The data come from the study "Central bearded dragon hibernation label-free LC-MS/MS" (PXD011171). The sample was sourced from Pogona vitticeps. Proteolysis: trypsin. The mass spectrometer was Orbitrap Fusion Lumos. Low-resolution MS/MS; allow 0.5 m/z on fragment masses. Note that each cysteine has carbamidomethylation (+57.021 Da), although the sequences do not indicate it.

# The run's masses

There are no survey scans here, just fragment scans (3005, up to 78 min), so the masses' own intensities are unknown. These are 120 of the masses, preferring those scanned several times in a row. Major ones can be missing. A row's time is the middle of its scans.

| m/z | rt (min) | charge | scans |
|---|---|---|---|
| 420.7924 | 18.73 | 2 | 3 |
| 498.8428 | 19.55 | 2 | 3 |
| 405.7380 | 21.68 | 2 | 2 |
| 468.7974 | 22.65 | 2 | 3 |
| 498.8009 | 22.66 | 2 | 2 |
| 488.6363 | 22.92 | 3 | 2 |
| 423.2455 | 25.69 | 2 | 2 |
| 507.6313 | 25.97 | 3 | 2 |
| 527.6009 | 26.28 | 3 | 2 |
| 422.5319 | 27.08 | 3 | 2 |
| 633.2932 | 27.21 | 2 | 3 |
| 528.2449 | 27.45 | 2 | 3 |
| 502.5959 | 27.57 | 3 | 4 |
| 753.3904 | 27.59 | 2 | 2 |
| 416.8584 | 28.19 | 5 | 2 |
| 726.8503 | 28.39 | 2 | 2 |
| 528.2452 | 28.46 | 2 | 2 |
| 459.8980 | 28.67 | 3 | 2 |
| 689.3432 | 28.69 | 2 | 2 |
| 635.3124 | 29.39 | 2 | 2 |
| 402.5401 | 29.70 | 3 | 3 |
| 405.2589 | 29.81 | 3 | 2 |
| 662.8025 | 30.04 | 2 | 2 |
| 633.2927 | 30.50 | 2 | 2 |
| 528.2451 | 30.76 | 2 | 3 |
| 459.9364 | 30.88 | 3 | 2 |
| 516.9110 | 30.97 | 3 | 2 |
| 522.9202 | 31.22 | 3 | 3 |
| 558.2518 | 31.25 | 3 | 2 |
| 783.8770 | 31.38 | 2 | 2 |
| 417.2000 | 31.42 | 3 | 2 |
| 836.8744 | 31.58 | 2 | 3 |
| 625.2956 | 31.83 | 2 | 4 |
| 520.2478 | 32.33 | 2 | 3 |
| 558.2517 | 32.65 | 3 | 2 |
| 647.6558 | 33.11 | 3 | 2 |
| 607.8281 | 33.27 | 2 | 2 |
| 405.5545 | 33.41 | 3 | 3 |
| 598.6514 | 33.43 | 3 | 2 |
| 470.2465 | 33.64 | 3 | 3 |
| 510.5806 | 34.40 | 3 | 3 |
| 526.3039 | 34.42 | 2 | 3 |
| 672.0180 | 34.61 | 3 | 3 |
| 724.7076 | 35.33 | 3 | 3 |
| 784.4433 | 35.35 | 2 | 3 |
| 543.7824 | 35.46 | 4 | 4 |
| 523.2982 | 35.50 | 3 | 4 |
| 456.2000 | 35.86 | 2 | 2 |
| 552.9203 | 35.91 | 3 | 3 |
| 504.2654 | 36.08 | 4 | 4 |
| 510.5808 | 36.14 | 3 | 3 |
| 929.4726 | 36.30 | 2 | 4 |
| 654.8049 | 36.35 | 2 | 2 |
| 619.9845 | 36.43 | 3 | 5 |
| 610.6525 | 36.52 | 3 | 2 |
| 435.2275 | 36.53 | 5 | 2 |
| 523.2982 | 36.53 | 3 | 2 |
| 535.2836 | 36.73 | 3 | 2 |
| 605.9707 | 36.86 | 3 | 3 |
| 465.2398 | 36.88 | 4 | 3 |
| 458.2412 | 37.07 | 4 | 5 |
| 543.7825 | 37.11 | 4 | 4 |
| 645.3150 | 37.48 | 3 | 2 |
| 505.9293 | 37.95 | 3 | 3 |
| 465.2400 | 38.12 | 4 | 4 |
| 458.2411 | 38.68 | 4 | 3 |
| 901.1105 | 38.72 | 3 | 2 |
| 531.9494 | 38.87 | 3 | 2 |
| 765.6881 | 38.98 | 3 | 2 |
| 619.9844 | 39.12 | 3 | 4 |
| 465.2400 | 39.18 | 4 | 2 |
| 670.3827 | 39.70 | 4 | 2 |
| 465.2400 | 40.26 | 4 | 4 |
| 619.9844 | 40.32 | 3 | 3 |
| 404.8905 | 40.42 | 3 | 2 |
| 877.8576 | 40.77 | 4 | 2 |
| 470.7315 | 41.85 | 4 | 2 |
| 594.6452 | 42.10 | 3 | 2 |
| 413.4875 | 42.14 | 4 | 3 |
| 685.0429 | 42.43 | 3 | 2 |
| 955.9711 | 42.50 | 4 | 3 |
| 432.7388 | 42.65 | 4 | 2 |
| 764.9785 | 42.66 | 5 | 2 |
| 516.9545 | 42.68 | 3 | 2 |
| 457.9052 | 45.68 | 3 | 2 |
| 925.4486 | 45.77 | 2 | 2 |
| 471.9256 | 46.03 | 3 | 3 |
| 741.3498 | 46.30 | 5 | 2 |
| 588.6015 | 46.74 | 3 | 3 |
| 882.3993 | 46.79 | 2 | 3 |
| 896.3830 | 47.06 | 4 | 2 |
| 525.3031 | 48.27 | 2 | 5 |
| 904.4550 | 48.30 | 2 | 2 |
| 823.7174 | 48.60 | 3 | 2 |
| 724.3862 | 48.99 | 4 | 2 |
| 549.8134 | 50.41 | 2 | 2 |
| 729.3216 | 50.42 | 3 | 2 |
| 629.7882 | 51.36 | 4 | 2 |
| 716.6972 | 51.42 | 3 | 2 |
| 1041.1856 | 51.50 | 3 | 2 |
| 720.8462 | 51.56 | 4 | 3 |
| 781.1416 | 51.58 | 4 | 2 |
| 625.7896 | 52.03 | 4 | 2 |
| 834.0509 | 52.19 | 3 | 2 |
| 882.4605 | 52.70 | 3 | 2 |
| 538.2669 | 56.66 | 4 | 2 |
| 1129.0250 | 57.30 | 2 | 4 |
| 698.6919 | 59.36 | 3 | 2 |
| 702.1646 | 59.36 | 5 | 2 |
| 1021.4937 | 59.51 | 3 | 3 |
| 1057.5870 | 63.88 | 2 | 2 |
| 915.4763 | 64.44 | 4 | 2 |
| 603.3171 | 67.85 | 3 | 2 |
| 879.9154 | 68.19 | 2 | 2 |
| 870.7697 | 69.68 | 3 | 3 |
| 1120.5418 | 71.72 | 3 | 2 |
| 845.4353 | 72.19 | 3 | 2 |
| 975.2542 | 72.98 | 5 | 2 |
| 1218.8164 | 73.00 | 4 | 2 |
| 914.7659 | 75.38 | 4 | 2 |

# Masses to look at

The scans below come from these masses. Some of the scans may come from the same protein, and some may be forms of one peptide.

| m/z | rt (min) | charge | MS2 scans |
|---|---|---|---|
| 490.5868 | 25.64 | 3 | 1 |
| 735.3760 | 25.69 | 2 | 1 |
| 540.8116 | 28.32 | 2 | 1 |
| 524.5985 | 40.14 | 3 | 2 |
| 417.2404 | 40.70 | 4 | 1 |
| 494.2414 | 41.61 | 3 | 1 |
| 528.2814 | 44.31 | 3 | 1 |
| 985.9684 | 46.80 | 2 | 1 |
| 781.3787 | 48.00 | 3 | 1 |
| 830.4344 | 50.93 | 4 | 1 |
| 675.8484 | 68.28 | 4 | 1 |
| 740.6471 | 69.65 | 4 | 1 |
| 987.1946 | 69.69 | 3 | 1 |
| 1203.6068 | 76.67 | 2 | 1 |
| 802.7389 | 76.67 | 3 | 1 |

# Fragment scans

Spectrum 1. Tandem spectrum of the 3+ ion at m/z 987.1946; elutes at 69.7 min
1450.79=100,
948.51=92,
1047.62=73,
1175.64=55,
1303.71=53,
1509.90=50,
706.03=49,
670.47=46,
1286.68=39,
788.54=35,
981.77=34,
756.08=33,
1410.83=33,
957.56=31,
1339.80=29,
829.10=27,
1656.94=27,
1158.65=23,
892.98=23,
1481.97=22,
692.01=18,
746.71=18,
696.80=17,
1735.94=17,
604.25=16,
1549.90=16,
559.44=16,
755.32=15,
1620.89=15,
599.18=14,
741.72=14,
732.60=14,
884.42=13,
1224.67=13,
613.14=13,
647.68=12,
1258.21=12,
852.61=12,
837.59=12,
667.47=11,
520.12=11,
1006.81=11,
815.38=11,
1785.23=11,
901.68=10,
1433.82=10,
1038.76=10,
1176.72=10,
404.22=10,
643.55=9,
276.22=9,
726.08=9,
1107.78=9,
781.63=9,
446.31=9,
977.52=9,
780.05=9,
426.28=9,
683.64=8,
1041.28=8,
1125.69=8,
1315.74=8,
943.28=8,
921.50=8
Matches: {"GIVRKINAEGSVDAVFQQVCTQLDALK": "99%"}
Peak identities:
1450.79=100 [y12],
948.51=92 [y8],
1047.62=73 [y9],
1175.64=55 [y10],
1303.71=53 [y11],
1509.90=50 [b15],
706.03=49 [b14++],
670.47=46 [b13++],
1286.68=39 [y11-NH3],
788.54=35 [y7],
981.77=34 [none],
756.08=33 [none],
1410.83=33 [b14],
957.56=31 [none],
1339.80=29 [b13],
829.10=27 [b16++],
1656.94=27 [b16],
1158.65=23 [y10-NH3],
892.98=23 [b17++],
1481.97=22 [none],
692.01=18 [none],
746.71=18 [b15-H2O++],
696.80=17 [none],
1735.94=17 [y15],
604.25=16 [none],
1549.90=16 [y13],
559.44=16 [y5],
755.32=15 [b15++],
1620.89=15 [y14],
599.18=14 [none],
741.72=14 [none],
732.60=14 [none],
884.42=13 [none],
1224.67=13 [b12],
613.14=13 [b12++],
647.68=12 [none],
1258.21=12 [none],
852.61=12 [b8],
837.59=12 [none],
667.47=11 [b6],
520.12=11 [b10++],
1006.81=11 [b19++],
815.38=11 [none],
1785.23=11 [none],
901.68=10 [none],
1433.82=10 [y12-NH3],
1038.76=10 [b10],
1176.72=10 [y10 M+1],
404.22=10 [none],
643.55=9 [none],
276.22=9 [none],
726.08=9 [y12++],
1107.78=9 [b11-H2O],
781.63=9 [b7],
446.31=9 [y4],
977.52=9 [none],
780.05=9 [none],
426.28=9 [b4],
683.64=8 [none],
1041.28=8 [none],
1125.69=8 [b11],
1315.74=8 [none],
943.28=8 [none],
921.50=8 [none]

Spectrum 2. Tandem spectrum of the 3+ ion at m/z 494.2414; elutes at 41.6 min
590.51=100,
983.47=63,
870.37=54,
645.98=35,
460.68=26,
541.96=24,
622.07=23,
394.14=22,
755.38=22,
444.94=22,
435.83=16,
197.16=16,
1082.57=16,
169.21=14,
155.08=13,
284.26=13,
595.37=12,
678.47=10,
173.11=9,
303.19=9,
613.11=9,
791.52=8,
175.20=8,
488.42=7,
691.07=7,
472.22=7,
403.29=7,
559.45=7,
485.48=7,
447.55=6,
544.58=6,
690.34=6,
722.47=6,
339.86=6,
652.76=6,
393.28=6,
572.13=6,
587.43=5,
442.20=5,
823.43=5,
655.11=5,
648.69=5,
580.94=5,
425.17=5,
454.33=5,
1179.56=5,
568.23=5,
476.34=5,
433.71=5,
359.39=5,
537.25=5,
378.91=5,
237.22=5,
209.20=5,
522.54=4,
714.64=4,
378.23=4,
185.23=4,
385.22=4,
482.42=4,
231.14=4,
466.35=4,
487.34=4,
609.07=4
Matches: {"ATEPVIDCYEKR": "99%"}
Peak identities:
590.51=100 [y9++],
983.47=63 [y7],
870.37=54 [y6],
645.98=35 [y10-H2O++],
460.68=26 [none],
541.96=24 [y8++],
622.07=23 [none],
394.14=22 [y9+++],
755.38=22 [y5],
444.94=22 [none],
435.83=16 [y6++],
197.16=16 [none],
1082.57=16 [y8],
169.21=14 [none],
155.08=13 [b2-H2O],
284.26=13 [none],
595.37=12 [y4],
678.47=10 [none],
173.11=9 [b2],
303.19=9 [y2],
613.11=9 [none],
791.52=8 [none],
175.20=8 [y1],
488.42=7 [none],
691.07=7 [none],
472.22=7 [none],
403.29=7 [none],
559.45=7 [none],
485.48=7 [none],
447.55=6 [none],
544.58=6 [none],
690.34=6 [none],
722.47=6 [none],
339.86=6 [none],
652.76=6 [none],
393.28=6 [none],
572.13=6 [none],
587.43=5 [none],
442.20=5 [none],
823.43=5 [none],
655.11=5 [none],
648.69=5 [none],
580.94=5 [none],
425.17=5 [none],
454.33=5 [none],
1179.56=5 [y9],
568.23=5 [none],
476.34=5 [none],
433.71=5 [none],
359.39=5 [none],
537.25=5 [none],
378.91=5 [none],
237.22=5 [none],
209.20=5 [none],
522.54=4 [none],
714.64=4 [none],
378.23=4 [y5++],
185.23=4 [none],
385.22=4 [none],
482.42=4 [none],
231.14=4 [none],
466.35=4 [none],
487.34=4 [none],
609.07=4 [none]

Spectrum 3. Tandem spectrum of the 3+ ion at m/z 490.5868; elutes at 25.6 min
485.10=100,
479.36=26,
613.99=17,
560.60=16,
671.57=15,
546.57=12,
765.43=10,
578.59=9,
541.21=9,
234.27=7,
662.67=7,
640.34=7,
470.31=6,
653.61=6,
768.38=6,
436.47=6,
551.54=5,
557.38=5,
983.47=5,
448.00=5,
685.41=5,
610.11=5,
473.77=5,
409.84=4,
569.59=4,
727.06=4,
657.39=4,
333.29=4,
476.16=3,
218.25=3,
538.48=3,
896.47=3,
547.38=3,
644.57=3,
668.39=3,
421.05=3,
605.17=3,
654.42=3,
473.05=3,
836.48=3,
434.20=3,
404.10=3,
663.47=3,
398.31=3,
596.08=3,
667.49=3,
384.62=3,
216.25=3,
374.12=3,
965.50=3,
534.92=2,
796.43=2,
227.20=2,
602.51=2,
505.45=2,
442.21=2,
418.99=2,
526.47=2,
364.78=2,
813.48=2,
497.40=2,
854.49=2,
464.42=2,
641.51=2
Matches: {"QDASRVQQSHVSK": "99%"}
Peak identities:
485.10=100 [none],
479.36=26 [none],
613.99=17 [y11++],
560.60=16 [b10-H2O++],
671.57=15 [y12++],
546.57=12 [none],
765.43=10 [none],
578.59=9 [y10++],
541.21=9 [b5-NH3],
234.27=7 [y2],
662.67=7 [none],
640.34=7 [none],
470.31=6 [y4],
653.61=6 [none],
768.38=6 [none],
436.47=6 [none],
551.54=5 [none],
557.38=5 [y5],
983.47=5 [none],
448.00=5 [none],
685.41=5 [y6],
610.11=5 [none],
473.77=5 [none],
409.84=4 [none],
569.59=4 [none],
727.06=4 [none],
657.39=4 [b6],
333.29=4 [y3],
476.16=3 [none],
218.25=3 [none],
538.48=3 [none],
896.47=3 [none],
547.38=3 [none],
644.57=3 [none],
668.39=3 [none],
421.05=3 [none],
605.17=3 [none],
654.42=3 [none],
473.05=3 [none],
836.48=3 [none],
434.20=3 [none],
404.10=3 [none],
663.47=3 [none],
398.31=3 [none],
596.08=3 [none],
667.49=3 [none],
384.62=3 [none],
216.25=3 [none],
374.12=3 [none],
965.50=3 [none],
534.92=2 [y9++],
796.43=2 [none],
227.20=2 [none],
602.51=2 [none],
505.45=2 [none],
442.21=2 [none],
418.99=2 [none],
526.47=2 [none],
364.78=2 [none],
813.48=2 [y7],
497.40=2 [none],
854.49=2 [none],
464.42=2 [none],
641.51=2 [none]

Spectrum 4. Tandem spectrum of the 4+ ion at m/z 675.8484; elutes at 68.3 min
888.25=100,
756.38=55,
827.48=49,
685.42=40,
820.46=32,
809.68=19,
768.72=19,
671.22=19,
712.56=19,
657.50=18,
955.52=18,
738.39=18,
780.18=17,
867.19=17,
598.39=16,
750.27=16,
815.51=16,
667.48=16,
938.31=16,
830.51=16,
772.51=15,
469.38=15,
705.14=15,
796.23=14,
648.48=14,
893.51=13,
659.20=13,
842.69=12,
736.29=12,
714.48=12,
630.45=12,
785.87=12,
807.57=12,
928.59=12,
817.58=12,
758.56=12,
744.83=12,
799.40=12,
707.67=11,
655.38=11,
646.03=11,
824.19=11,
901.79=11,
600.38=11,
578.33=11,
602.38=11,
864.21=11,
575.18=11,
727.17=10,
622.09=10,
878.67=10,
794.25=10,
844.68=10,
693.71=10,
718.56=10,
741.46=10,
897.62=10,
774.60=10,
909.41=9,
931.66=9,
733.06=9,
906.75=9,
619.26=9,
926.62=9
Matches: {"SAIEKAGYPDKVVIGMDVAASEFFR": "99%"}
Peak identities:
888.25=100 [b17++],
756.38=55 [y6],
827.48=49 [y7],
685.42=40 [y5],
820.46=32 [b8],
809.68=19 [none],
768.72=19 [none],
671.22=19 [none],
712.56=19 [none],
657.50=18 [b7],
955.52=18 [none],
738.39=18 [y6-H2O],
780.18=17 [none],
867.19=17 [none],
598.39=16 [y4],
750.27=16 [none],
815.51=16 [none],
667.48=16 [none],
938.31=16 [none],
830.51=16 [b16++],
772.51=15 [none],
469.38=15 [y3],
705.14=15 [none],
796.23=14 [none],
648.48=14 [none],
893.51=13 [none],
659.20=13 [none],
842.69=12 [none],
736.29=12 [none],
714.48=12 [none],
630.45=12 [b12++],
785.87=12 [none],
807.57=12 [none],
928.59=12 [none],
817.58=12 [none],
758.56=12 [none],
744.83=12 [none],
799.40=12 [none],
707.67=11 [none],
655.38=11 [none],
646.03=11 [none],
824.19=11 [none],
901.79=11 [none],
600.38=11 [b6],
578.33=11 [none],
602.38=11 [none],
864.21=11 [none],
575.18=11 [none],
727.17=10 [none],
622.09=10 [none],
878.67=10 [none],
794.25=10 [none],
844.68=10 [none],
693.71=10 [none],
718.56=10 [none],
741.46=10 [none],
897.62=10 [none],
774.60=10 [none],
909.41=9 [none],
931.66=9 [none],
733.06=9 [none],
906.75=9 [none],
619.26=9 [none],
926.62=9 [y8]

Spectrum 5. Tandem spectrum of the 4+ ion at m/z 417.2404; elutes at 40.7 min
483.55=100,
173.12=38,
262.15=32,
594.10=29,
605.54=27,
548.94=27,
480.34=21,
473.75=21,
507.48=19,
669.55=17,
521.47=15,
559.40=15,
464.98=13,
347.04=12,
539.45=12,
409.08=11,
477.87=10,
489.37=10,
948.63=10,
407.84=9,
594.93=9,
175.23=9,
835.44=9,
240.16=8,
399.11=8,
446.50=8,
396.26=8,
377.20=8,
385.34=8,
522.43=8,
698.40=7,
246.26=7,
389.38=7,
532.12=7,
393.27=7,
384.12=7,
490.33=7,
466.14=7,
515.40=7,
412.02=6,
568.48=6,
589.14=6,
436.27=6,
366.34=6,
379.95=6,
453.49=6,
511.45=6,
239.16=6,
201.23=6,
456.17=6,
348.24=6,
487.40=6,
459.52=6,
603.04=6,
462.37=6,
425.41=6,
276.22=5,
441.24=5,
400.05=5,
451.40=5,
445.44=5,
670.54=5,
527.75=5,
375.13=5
Matches: {"SIQKIHAREILDSR": "99%"}
Peak identities:
483.55=100 [y12-H2O+++],
173.12=38 [a2],
262.15=32 [y2],
594.10=29 [none],
605.54=27 [y10++],
548.94=27 [y9++],
480.34=21 [y8++],
473.75=21 [none],
507.48=19 [none],
669.55=17 [y11++],
521.47=15 [none],
559.40=15 [none],
464.98=13 [none],
347.04=12 [none],
539.45=12 [none],
409.08=11 [none],
477.87=10 [none],
489.37=10 [y12+++],
948.63=10 [none],
407.84=9 [none],
594.93=9 [none],
175.23=9 [y1],
835.44=9 [none],
240.16=8 [none],
399.11=8 [none],
446.50=8 [none],
396.26=8 [none],
377.20=8 [y3],
385.34=8 [none],
522.43=8 [none],
698.40=7 [none],
246.26=7 [none],
389.38=7 [none],
532.12=7 [none],
393.27=7 [none],
384.12=7 [none],
490.33=7 [none],
466.14=7 [none],
515.40=7 [none],
412.02=6 [none],
568.48=6 [none],
589.14=6 [none],
436.27=6 [none],
366.34=6 [none],
379.95=6 [none],
453.49=6 [none],
511.45=6 [none],
239.16=6 [none],
201.23=6 [b2],
456.17=6 [none],
348.24=6 [none],
487.40=6 [none],
459.52=6 [none],
603.04=6 [none],
462.37=6 [none],
425.41=6 [none],
276.22=5 [none],
441.24=5 [none],
400.05=5 [none],
451.40=5 [none],
445.44=5 [none],
670.54=5 [none],
527.75=5 [none],
375.13=5 [none]

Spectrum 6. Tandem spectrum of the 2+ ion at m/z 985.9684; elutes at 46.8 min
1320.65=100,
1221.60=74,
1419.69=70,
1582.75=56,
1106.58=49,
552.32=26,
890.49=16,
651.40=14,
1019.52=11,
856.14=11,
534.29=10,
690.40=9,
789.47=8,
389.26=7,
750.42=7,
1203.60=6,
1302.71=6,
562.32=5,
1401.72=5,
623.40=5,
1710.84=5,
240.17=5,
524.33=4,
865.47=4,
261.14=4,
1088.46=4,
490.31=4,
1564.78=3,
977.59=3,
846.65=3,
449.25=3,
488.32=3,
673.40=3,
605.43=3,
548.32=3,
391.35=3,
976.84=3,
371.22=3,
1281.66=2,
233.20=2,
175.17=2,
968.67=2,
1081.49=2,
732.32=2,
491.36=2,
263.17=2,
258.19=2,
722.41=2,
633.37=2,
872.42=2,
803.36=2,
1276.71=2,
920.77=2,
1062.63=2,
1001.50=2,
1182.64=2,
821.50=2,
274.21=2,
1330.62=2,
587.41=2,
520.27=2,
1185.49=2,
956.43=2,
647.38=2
Matches: {"MEKYVVDSETVQANMAR": "99%"}
Peak identities:
1320.65=100 [y12],
1221.60=74 [y11],
1419.69=70 [y13],
1582.75=56 [y14],
1106.58=49 [y10],
552.32=26 [b4],
890.49=16 [y8],
651.40=14 [b5],
1019.52=11 [y9],
856.14=11 [y15++],
534.29=10 [b4-H2O],
690.40=9 [y6],
789.47=8 [y7],
389.26=7 [b3],
750.42=7 [b6],
1203.60=6 [y11-H2O],
1302.71=6 [y12-H2O],
562.32=5 [y5],
1401.72=5 [y13-H2O],
623.40=5 [a5],
1710.84=5 [y15],
240.17=5 [none],
524.33=4 [a4],
865.47=4 [b7],
261.14=4 [b2],
1088.46=4 [y10-H2O],
490.31=4 [none],
1564.78=3 [y14-H2O],
977.59=3 [none],
846.65=3 [none],
449.25=3 [none],
488.32=3 [none],
673.40=3 [y6-NH3],
605.43=3 [none],
548.32=3 [none],
391.35=3 [none],
976.84=3 [none],
371.22=3 [b3-H2O],
1281.66=2 [b11],
233.20=2 [a2],
175.17=2 [y1],
968.67=2 [none],
1081.49=2 [b9],
732.32=2 [b6-H2O],
491.36=2 [none],
263.17=2 [none],
258.19=2 [none],
722.41=2 [none],
633.37=2 [b5-H2O],
872.42=2 [none],
803.36=2 [none],
1276.71=2 [none],
920.77=2 [none],
1062.63=2 [none],
1001.50=2 [y9-H2O],
1182.64=2 [b10],
821.50=2 [none],
274.21=2 [none],
1330.62=2 [none],
587.41=2 [none],
520.27=2 [none],
1185.49=2 [none],
956.43=2 [none],
647.38=2 [none]

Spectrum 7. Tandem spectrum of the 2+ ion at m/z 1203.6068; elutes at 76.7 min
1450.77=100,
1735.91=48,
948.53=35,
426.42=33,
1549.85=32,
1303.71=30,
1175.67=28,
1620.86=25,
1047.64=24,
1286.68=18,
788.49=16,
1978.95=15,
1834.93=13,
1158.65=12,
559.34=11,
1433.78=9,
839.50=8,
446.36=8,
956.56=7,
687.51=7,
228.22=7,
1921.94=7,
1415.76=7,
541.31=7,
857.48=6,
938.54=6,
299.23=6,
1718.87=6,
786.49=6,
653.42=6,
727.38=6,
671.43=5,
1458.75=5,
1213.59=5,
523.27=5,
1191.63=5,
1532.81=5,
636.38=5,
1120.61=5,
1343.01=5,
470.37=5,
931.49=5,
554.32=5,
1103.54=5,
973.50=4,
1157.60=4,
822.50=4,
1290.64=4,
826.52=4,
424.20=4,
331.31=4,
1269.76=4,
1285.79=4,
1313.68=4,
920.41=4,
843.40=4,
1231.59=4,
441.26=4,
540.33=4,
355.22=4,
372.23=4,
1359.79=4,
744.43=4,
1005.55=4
Compared with scan 1, this peptide measures about 553.36 Da lighter. Recurring here: scan 1's y8, y9, y10, y11, y12, y13, y14 and y15. Shifted by that mass: that scan's b7 to 228.22 (b2 here), b8 to 299.23 (b3 here), b12 to 671.43 (b7 here), b13 to 786.49 (b8 here), b14 to 857.48 (b9 here).
Matches: {"INAEGSVDAVFQQVCTQLDALK": "99%"}
Peak identities:
1450.77=100 [y12],
1735.91=48 [y15],
948.53=35 [y8],
426.42=33 [none],
1549.85=32 [y13],
1303.71=30 [y11],
1175.67=28 [y10],
1620.86=25 [y14],
1047.64=24 [y9],
1286.68=18 [y11-NH3],
788.49=16 [y7],
1978.95=15 [y18],
1834.93=13 [y16],
1158.65=12 [y10-NH3],
559.34=11 [y5],
1433.78=9 [y12-NH3],
839.50=8 [b9-H2O],
446.36=8 [y4],
956.56=7 [b10],
687.51=7 [y6],
228.22=7 [b2],
1921.94=7 [y17],
1415.76=7 [none],
541.31=7 [y5-H2O],
857.48=6 [b9],
938.54=6 [b10-H2O],
299.23=6 [b3],
1718.87=6 [y15-NH3],
786.49=6 [b8],
653.42=6 [b7-H2O],
727.38=6 [none],
671.43=5 [b7],
1458.75=5 [b14],
1213.59=5 [b12-H2O],
523.27=5 [none],
1191.63=5 [none],
1532.81=5 [y13-NH3],
636.38=5 [none],
1120.61=5 [none],
1343.01=5 [none],
470.37=5 [none],
931.49=5 [y8-NH3],
554.32=5 [b6-H2O],
1103.54=5 [b11],
973.50=4 [none],
1157.60=4 [y10-H2O],
822.50=4 [none],
1290.64=4 [none],
826.52=4 [none],
424.20=4 [none],
331.31=4 [y3],
1269.76=4 [none],
1285.79=4 [y11-H2O],
1313.68=4 [none],
920.41=4 [none],
843.40=4 [none],
1231.59=4 [b12],
441.26=4 [none],
540.33=4 [none],
355.22=4 [none],
372.23=4 [none],
1359.79=4 [b13],
744.43=4 [none],
1005.55=4 [none]

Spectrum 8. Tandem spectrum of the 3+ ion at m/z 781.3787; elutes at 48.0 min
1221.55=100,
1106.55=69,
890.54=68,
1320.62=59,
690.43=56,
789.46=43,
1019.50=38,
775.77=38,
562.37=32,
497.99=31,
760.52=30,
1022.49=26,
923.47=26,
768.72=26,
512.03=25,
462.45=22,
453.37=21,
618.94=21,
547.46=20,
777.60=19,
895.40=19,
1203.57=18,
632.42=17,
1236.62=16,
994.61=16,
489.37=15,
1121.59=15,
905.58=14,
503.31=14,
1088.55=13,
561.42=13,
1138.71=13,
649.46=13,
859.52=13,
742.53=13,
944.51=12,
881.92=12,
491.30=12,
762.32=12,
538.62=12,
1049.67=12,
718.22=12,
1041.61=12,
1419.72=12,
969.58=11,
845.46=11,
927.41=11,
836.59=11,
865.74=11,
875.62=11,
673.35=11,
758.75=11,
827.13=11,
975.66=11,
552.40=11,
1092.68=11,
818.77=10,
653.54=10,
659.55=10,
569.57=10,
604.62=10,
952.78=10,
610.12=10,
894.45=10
Compared with scan 6, the neutral mass is about 371.19 Da heavier. The peaks in common include scan 6's y6, y7, y8, y9, y10, y11, y12 and y13. Moved by the same mass: that scan's b2 to 632.42 (b5 here), b3 to 760.52 (b6 here), b4 to 923.47 (b7 here), b5 to 1022.49 (b8 here), b6 to 1121.59 (b9 here).
Matches: {"QSRMEKYVVDSETVQANMAR": "99%"}
Peak identities:
1221.55=100 [y11],
1106.55=69 [y10],
890.54=68 [y8],
1320.62=59 [y12],
690.43=56 [y6],
789.46=43 [y7],
1019.50=38 [y9],
775.77=38 [precursor-H2O+++],
562.37=32 [y5],
497.99=31 [none],
760.52=30 [b6],
1022.49=26 [b8],
923.47=26 [b7],
768.72=26 [none],
512.03=25 [b8++],
462.45=22 [b7++],
453.37=21 [none],
618.94=21 [b10++],
547.46=20 [none],
777.60=19 [b13++],
895.40=19 [none],
1203.57=18 [y11-H2O],
632.42=17 [b5],
1236.62=16 [b10],
994.61=16 [none],
489.37=15 [none],
1121.59=15 [b9],
905.58=14 [none],
503.31=14 [b4],
1088.55=13 [y10-H2O],
561.42=13 [b9++],
1138.71=13 [none],
649.46=13 [none],
859.52=13 [none],
742.53=13 [none],
944.51=12 [none],
881.92=12 [b15-H2O++],
491.30=12 [y4],
762.32=12 [none],
538.62=12 [none],
1049.67=12 [none],
718.22=12 [none],
1041.61=12 [none],
1419.72=12 [y13],
969.58=11 [none],
845.46=11 [none],
927.41=11 [none],
836.59=11 [none],
865.74=11 [none],
875.62=11 [none],
673.35=11 [y6-NH3],
758.75=11 [none],
827.13=11 [b14++],
975.66=11 [none],
552.40=11 [none],
1092.68=11 [none],
818.77=10 [none],
653.54=10 [b11-H2O++],
659.55=10 [none],
569.57=10 [none],
604.62=10 [none],
952.78=10 [none],
610.12=10 [none],
894.45=10 [none]

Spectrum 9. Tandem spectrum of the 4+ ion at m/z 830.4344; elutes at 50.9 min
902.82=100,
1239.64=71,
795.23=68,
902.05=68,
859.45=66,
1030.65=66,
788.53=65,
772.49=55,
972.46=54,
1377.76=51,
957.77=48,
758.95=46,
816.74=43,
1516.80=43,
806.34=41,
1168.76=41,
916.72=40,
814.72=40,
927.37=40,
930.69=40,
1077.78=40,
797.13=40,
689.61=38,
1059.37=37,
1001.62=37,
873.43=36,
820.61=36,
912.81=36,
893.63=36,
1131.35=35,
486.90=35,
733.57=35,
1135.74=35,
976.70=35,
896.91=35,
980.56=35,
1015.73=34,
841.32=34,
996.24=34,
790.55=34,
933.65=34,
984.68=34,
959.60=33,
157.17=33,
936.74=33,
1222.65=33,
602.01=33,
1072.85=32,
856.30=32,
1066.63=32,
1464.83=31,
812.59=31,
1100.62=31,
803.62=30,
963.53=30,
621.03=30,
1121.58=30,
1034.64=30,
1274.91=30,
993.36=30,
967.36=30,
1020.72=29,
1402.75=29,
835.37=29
Matches: {"YSSNVRAPPPVAYNPIQSPSYPLAATKSQSK": "90%"}
Peak identities:
902.82=100 [none],
1239.64=71 [b12],
795.23=68 [none],
902.05=68 [y17++],
859.45=66 [none],
1030.65=66 [y10],
788.53=65 [none],
772.49=55 [none],
972.46=54 [b9],
1377.76=51 [y13],
957.77=48 [none],
758.95=46 [b14++],
816.74=43 [none],
1516.80=43 [b14],
806.34=41 [none],
1168.76=41 [b11],
916.72=40 [none],
814.72=40 [none],
927.37=40 [none],
930.69=40 [none],
1077.78=40 [none],
797.13=40 [y15++],
689.61=38 [none],
1059.37=37 [none],
1001.62=37 [none],
873.43=36 [none],
820.61=36 [y8],
912.81=36 [none],
893.63=36 [none],
1131.35=35 [none],
486.90=35 [b9++],
733.57=35 [none],
1135.74=35 [none],
976.70=35 [none],
896.91=35 [none],
980.56=35 [none],
1015.73=34 [none],
841.32=34 [none],
996.24=34 [none],
790.55=34 [none],
933.65=34 [y9],
984.68=34 [none],
959.60=33 [none],
157.17=33 [none],
936.74=33 [none],
1222.65=33 [y23++],
602.01=33 [y17+++],
1072.85=32 [none],
856.30=32 [none],
1066.63=32 [none],
1464.83=31 [y14],
812.59=31 [none],
1100.62=31 [none],
803.62=30 [none],
963.53=30 [none],
621.03=30 [none],
1121.58=30 [none],
1034.64=30 [none],
1274.91=30 [none],
993.36=30 [none],
967.36=30 [none],
1020.72=29 [none],
1402.75=29 [b13],
835.37=29 [none]

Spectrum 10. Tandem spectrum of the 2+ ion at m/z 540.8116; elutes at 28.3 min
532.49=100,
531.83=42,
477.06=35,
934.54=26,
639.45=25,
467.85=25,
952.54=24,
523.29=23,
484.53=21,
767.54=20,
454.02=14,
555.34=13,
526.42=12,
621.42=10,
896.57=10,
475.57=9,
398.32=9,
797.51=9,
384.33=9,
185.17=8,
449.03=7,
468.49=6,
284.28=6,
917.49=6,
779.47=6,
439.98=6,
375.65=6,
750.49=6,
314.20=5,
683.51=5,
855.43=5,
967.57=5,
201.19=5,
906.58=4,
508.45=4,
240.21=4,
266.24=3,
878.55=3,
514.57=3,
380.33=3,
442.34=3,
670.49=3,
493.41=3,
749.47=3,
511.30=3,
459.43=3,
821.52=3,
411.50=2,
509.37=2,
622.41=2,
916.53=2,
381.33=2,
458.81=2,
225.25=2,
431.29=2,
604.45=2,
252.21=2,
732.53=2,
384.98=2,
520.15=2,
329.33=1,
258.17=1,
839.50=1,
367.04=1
Matches: {"[Acetyl]-AAEKLKNHK": "99%"}
Peak identities:
532.49=100 [none],
531.83=42 [precursor-H2O++],
477.06=35 [none],
934.54=26 [b8],
639.45=25 [y5],
467.85=25 [b8++],
952.54=24 [none],
523.29=23 [none],
484.53=21 [y8++],
767.54=20 [y6],
454.02=14 [none],
555.34=13 [b5],
526.42=12 [y4],
621.42=10 [y5-H2O],
896.57=10 [y7],
475.57=9 [y8-H2O++],
398.32=9 [y3],
797.51=9 [b7],
384.33=9 [y6++],
185.17=8 [b2],
449.03=7 [none],
468.49=6 [none],
284.28=6 [y2],
917.49=6 [b8-NH3],
779.47=6 [b7-H2O],
439.98=6 [none],
375.65=6 [none],
750.49=6 [y6-NH3],
314.20=5 [b3],
683.51=5 [b6],
855.43=5 [none],
967.57=5 [y8],
201.19=5 [none],
906.58=4 [a8],
508.45=4 [none],
240.21=4 [none],
266.24=3 [y2-H2O],
878.55=3 [y7-H2O],
514.57=3 [none],
380.33=3 [y3-H2O],
442.34=3 [b4],
670.49=3 [none],
493.41=3 [none],
749.47=3 [none],
511.30=3 [none],
459.43=3 [none],
821.52=3 [none],
411.50=2 [none],
509.37=2 [none],
622.41=2 [none],
916.53=2 [b8-H2O],
381.33=2 [none],
458.81=2 [none],
225.25=2 [none],
431.29=2 [none],
604.45=2 [none],
252.21=2 [none],
732.53=2 [none],
384.98=2 [none],
520.15=2 [none],
329.33=1 [none],
258.17=1 [none],
839.50=1 [none],
367.04=1 [none]

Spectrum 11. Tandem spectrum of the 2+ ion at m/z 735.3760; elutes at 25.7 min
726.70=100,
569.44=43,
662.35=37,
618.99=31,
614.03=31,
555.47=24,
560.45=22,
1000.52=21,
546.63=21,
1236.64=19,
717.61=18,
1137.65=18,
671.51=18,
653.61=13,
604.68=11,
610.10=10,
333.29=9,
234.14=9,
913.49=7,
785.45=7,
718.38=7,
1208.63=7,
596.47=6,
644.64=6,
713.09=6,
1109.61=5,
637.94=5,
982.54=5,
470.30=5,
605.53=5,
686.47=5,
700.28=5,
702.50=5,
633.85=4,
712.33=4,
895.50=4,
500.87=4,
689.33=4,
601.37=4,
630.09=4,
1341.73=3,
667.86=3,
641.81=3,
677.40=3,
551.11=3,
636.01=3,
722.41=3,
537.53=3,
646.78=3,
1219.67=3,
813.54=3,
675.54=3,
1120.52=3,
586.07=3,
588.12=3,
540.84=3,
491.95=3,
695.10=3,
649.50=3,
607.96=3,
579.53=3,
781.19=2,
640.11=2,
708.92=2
The same neutral mass as scan 3, in a different charge state and at about the same time. Recurring here: scan 3's y2, y3, y4, y7, y11++ and y12++.
Matches: {"QDASRVQQSHVSK": "99%"}
Peak identities:
726.70=100 [precursor-H2O++],
569.44=43 [b10++ or y10-H2O++],
662.35=37 [b12++ or y12-H2O++],
618.99=31 [b11++],
614.03=31 [y11++],
555.47=24 [none],
560.45=22 [b10-H2O++],
1000.52=21 [b9],
546.63=21 [none],
1236.64=19 [b11],
717.61=18 [none],
1137.65=18 [b10 or y10-H2O],
671.51=18 [y12++],
653.61=13 [none],
604.68=11 [none],
610.10=10 [none],
333.29=9 [y3],
234.14=9 [y2],
913.49=7 [b8],
785.45=7 [b7],
718.38=7 [none],
1208.63=7 [none],
596.47=6 [none],
644.64=6 [none],
713.09=6 [none],
1109.61=5 [a10],
637.94=5 [none],
982.54=5 [b9-H2O],
470.30=5 [y4],
605.53=5 [none],
686.47=5 [none],
700.28=5 [none],
702.50=5 [none],
633.85=4 [none],
712.33=4 [none],
895.50=4 [none],
500.87=4 [none],
689.33=4 [none],
601.37=4 [none],
630.09=4 [none],
1341.73=3 [y12],
667.86=3 [none],
641.81=3 [none],
677.40=3 [none],
551.11=3 [none],
636.01=3 [none],
722.41=3 [none],
537.53=3 [none],
646.78=3 [none],
1219.67=3 [b11-NH3],
813.54=3 [y7],
675.54=3 [none],
1120.52=3 [b10-NH3],
586.07=3 [none],
588.12=3 [none],
540.84=3 [none],
491.95=3 [none],
695.10=3 [none],
649.50=3 [none],
607.96=3 [none],
579.53=3 [none],
781.19=2 [none],
640.11=2 [none],
708.92=2 [none]

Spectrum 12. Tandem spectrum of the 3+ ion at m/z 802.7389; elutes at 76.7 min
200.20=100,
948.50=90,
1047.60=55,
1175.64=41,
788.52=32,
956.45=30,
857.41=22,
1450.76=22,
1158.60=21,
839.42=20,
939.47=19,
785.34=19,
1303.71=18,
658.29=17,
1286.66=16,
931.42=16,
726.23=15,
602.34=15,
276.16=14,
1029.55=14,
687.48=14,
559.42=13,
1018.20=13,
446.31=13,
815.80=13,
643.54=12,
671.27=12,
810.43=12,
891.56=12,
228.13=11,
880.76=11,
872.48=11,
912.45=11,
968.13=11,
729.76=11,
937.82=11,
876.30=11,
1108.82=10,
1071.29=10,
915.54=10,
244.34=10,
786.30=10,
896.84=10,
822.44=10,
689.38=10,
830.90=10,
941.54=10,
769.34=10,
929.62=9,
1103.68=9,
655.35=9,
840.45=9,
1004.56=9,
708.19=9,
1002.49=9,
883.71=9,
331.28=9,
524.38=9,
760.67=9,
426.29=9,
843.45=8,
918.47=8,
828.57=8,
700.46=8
The same neutral mass as scan 7, in a different charge state and at about the same time. Recurring here: scan 7's y5, y6, y7, y8, y9, y10, y11 and y12.
Matches: {"INAEGSVDAVFQQVCTQLDALK": "99%"}
Peak identities:
200.20=100 [a2],
948.50=90 [y8],
1047.60=55 [y9],
1175.64=41 [y10],
788.52=32 [y7],
956.45=30 [b10],
857.41=22 [b9],
1450.76=22 [y12],
1158.60=21 [y10-NH3],
839.42=20 [b9-H2O],
939.47=19 [b10-NH3],
785.34=19 [none],
1303.71=18 [y11],
658.29=17 [none],
1286.66=16 [y11-NH3],
931.42=16 [none],
726.23=15 [y12++],
602.34=15 [none],
276.16=14 [none],
1029.55=14 [y9-H2O or b19-H2O++],
687.48=14 [y6],
559.42=13 [y5],
1018.20=13 [none],
446.31=13 [y4],
815.80=13 [none],
643.54=12 [none],
671.27=12 [b7 or b13-H2O++],
810.43=12 [none],
891.56=12 [none],
228.13=11 [b2],
880.76=11 [none],
872.48=11 [none],
912.45=11 [none],
968.13=11 [none],
729.76=11 [none],
937.82=11 [none],
876.30=11 [none],
1108.82=10 [none],
1071.29=10 [none],
915.54=10 [b17-H2O++],
244.34=10 [none],
786.30=10 [none],
896.84=10 [none],
822.44=10 [none],
689.38=10 [none],
830.90=10 [none],
941.54=10 [none],
769.34=10 [b8-NH3],
929.62=9 [none],
1103.68=9 [b11],
655.35=9 [none],
840.45=9 [none],
1004.56=9 [none],
708.19=9 [none],
1002.49=9 [none],
883.71=9 [none],
331.28=9 [y3],
524.38=9 [y9++],
760.67=9 [none],
426.29=9 [none],
843.45=8 [none],
918.47=8 [y16++],
828.57=8 [none],
700.46=8 [none]

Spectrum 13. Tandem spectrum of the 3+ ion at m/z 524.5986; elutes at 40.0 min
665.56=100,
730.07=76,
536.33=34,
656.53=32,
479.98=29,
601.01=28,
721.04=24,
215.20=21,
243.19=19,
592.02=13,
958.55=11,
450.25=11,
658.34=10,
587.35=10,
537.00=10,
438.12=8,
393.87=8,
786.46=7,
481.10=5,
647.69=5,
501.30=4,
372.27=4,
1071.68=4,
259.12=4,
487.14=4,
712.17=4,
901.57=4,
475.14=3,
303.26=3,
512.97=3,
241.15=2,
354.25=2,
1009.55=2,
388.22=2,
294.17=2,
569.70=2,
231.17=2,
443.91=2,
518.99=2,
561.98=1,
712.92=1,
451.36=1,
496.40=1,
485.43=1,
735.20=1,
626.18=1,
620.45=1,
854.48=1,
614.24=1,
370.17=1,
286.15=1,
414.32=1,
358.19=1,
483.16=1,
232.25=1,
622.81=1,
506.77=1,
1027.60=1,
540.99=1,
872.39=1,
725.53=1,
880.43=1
Matches: {"IEEELGDKAHFAGR": "99%"}
Peak identities:
665.56=100 [y12++],
730.07=76 [y13++],
536.33=34 [y10++],
656.53=32 [y12-H2O++],
479.98=29 [y9++],
601.01=28 [y11++],
721.04=24 [y13-H2O++],
215.20=21 [a2 or y2-NH3],
243.19=19 [b2],
592.02=13 [y11-H2O++],
958.55=11 [y9],
450.25=11 [y4],
658.34=10 [y6],
587.35=10 [y5],
537.00=10 [none],
438.12=8 [y12-H2O+++],
393.87=8 [none],
786.46=7 [none],
481.10=5 [none],
647.69=5 [none],
501.30=4 [b4],
372.27=4 [b3],
1071.68=4 [y10],
259.12=4 [none],
487.14=4 [y13+++],
712.17=4 [none],
901.57=4 [y8],
475.14=3 [none],
303.26=3 [y3],
512.97=3 [none],
241.15=2 [none],
354.25=2 [b3-H2O],
1009.55=2 [none],
388.22=2 [none],
294.17=2 [none],
569.70=2 [none],
231.17=2 [none],
443.91=2 [none],
518.99=2 [none],
561.98=1 [none],
712.92=1 [none],
451.36=1 [y4 M+1],
496.40=1 [none],
485.43=1 [none],
735.20=1 [none],
626.18=1 [none],
620.45=1 [none],
854.48=1 [none],
614.24=1 [none],
370.17=1 [none],
286.15=1 [none],
414.32=1 [none],
358.19=1 [none],
483.16=1 [none],
232.25=1 [none],
622.81=1 [none],
506.77=1 [none],
1027.60=1 [none],
540.99=1 [none],
872.39=1 [none],
725.53=1 [none],
880.43=1 [none]

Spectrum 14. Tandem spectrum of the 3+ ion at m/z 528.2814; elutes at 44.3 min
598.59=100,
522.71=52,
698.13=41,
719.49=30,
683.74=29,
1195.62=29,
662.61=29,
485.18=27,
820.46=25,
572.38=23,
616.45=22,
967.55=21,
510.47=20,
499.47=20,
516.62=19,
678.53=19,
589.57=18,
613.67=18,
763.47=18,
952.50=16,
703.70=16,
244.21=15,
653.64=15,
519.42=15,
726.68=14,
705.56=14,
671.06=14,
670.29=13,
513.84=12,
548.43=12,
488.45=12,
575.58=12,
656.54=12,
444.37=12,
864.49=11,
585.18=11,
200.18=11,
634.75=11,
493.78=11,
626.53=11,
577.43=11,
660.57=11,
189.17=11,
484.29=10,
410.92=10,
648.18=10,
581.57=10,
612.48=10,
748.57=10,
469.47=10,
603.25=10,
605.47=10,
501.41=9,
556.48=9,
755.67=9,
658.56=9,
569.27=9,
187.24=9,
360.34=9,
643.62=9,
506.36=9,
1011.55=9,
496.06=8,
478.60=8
Matches: {"STAKPMFTFKEAPK": "99%"}
Peak identities:
598.59=100 [y10++],
522.71=52 [precursor-H2O+++],
698.13=41 [y12++],
719.49=30 [y6],
683.74=29 [none],
1195.62=29 [y10],
662.61=29 [y11++],
485.18=27 [none],
820.46=25 [y7],
572.38=23 [y5],
616.45=22 [b6],
967.55=21 [y8],
510.47=20 [none],
499.47=20 [none],
516.62=19 [none],
678.53=19 [none],
589.57=18 [none],
613.67=18 [none],
763.47=18 [b7],
952.50=16 [none],
703.70=16 [none],
244.21=15 [y2],
653.64=15 [none],
519.42=15 [none],
726.68=14 [none],
705.56=14 [none],
671.06=14 [none],
670.29=13 [b12++],
513.84=12 [none],
548.43=12 [none],
488.45=12 [none],
575.58=12 [none],
656.54=12 [none],
444.37=12 [y4],
864.49=11 [b8],
585.18=11 [none],
200.18=11 [none],
634.75=11 [none],
493.78=11 [none],
626.53=11 [none],
577.43=11 [none],
660.57=11 [none],
189.17=11 [b2],
484.29=10 [y8++],
410.92=10 [y7++],
648.18=10 [none],
581.57=10 [none],
612.48=10 [none],
748.57=10 [y13++],
469.47=10 [none],
603.25=10 [none],
605.47=10 [none],
501.41=9 [none],
556.48=9 [none],
755.67=9 [none],
658.56=9 [none],
569.27=9 [none],
187.24=9 [none],
360.34=9 [y6++ or a4],
643.62=9 [none],
506.36=9 [b9++],
1011.55=9 [b9],
496.06=8 [none],
478.60=8 [none]

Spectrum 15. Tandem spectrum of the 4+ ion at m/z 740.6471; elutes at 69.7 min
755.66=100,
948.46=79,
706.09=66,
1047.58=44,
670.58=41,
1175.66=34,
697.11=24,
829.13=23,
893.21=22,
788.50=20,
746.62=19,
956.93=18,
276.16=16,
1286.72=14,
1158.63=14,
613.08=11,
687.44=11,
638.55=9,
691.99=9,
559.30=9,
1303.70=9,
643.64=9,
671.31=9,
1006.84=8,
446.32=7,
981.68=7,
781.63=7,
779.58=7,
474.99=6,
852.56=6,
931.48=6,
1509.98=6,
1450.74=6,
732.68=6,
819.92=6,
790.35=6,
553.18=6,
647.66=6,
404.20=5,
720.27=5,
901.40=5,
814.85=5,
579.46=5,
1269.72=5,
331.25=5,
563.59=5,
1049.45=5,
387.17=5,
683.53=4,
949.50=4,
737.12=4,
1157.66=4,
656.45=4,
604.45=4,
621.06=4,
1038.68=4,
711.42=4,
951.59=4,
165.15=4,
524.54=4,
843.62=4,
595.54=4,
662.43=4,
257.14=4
The same neutral mass as scan 1, at another charge and at about the same time. Shared peaks include scan 1's y4, y5, y7, y8, y9, y10, y11 and y12.
Matches: {"GIVRKINAEGSVDAVFQQVCTQLDALK": "99%"}
Peak identities:
755.66=100 [b15++],
948.46=79 [y8],
706.09=66 [b14++],
1047.58=44 [y9],
670.58=41 [b13++],
1175.66=34 [y10],
697.11=24 [b14-H2O++],
829.13=23 [b16++],
893.21=22 [b17++],
788.50=20 [y7],
746.62=19 [b15-H2O++],
956.93=18 [b18++],
276.16=16 [none],
1286.72=14 [y11-NH3],
1158.63=14 [y10-NH3],
613.08=11 [b12++],
687.44=11 [y6],
638.55=9 [b18+++],
691.99=9 [none],
559.30=9 [y5],
1303.70=9 [y11],
643.64=9 [none],
671.31=9 [b19+++],
1006.84=8 [b19++],
446.32=7 [y4],
981.68=7 [b9],
781.63=7 [b7],
779.58=7 [none],
474.99=6 [y8++],
852.56=6 [b8],
931.48=6 [y8-NH3],
1509.98=6 [b15],
1450.74=6 [y12],
732.68=6 [none],
819.92=6 [none],
790.35=6 [none],
553.18=6 [none],
647.66=6 [none],
404.20=5 [none],
720.27=5 [none],
901.40=5 [none],
814.85=5 [none],
579.46=5 [none],
1269.72=5 [none],
331.25=5 [y3],
563.59=5 [b11++],
1049.45=5 [none],
387.17=5 [none],
683.53=4 [none],
949.50=4 [y8 M+1],
737.12=4 [none],
1157.66=4 [y10-H2O],
656.45=4 [none],
604.45=4 [none],
621.06=4 [none],
1038.68=4 [b10],
711.42=4 [none],
951.59=4 [none],
165.15=4 [none],
524.54=4 [y9++],
843.62=4 [none],
595.54=4 [none],
662.43=4 [none],
257.14=4 [none]

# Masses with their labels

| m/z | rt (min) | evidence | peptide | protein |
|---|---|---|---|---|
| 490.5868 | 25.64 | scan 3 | QDASRVQQSHVSK | SYNPO2 |
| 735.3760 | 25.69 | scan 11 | QDASRVQQSHVSK | SYNPO2 |
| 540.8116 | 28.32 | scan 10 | [Acetyl]-AAEKLKNHK | AK1 |
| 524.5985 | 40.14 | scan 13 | IEEELGDKAHFAGR | ENO3 |
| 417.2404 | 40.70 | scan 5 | SIQKIHAREILDSR | ENO3 |
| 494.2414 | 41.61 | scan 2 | ATEPVIDCYEKR | AK1 |
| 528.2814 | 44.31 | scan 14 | STAKPMFTFKEAPK | SYNPO2 |
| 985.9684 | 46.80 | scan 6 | MEKYVVDSETVQANMAR | SYNPO2 |
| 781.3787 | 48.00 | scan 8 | QSRMEKYVVDSETVQANMAR | SYNPO2 |
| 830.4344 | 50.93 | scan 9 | YSSNVRAPPPVAYNPIQSPSYPLAATKSQSK | SYNPO2 |
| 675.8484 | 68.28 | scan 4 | SAIEKAGYPDKVVIGMDVAASEFFR | ENO3 |
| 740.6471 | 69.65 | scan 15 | GIVRKINAEGSVDAVFQQVCTQLDALK | AK1 |
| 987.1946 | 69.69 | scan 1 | GIVRKINAEGSVDAVFQQVCTQLDALK | AK1 |
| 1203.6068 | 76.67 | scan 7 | INAEGSVDAVFQQVCTQLDALK | AK1 |
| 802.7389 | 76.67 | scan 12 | INAEGSVDAVFQQVCTQLDALK | AK1 |

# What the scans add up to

- Scans 1, 2, 7, 10, 12 and 15: 4 peptides of Adenylate kinase isoenzyme 1 (AK1, A0A6J0TPN0). These scans cover residues 2-10 and 157-195 of its 195 residues.
- Scans 3, 6, 8, 9, 11 and 14: 5 peptides of Synaptopodin-2 isoform X1 (SYNPO2, A0A6J0SQE1). These scans cover residues 550-562, 699-712, 888-907 and 921-951 of its 1282 residues.
- Scans 4, 5 and 13: 3 peptides of Beta-enolase (ENO3, A0ABM5EJR9). These scans cover residues 2-15, 229-253 and 413-426 of its 434 residues.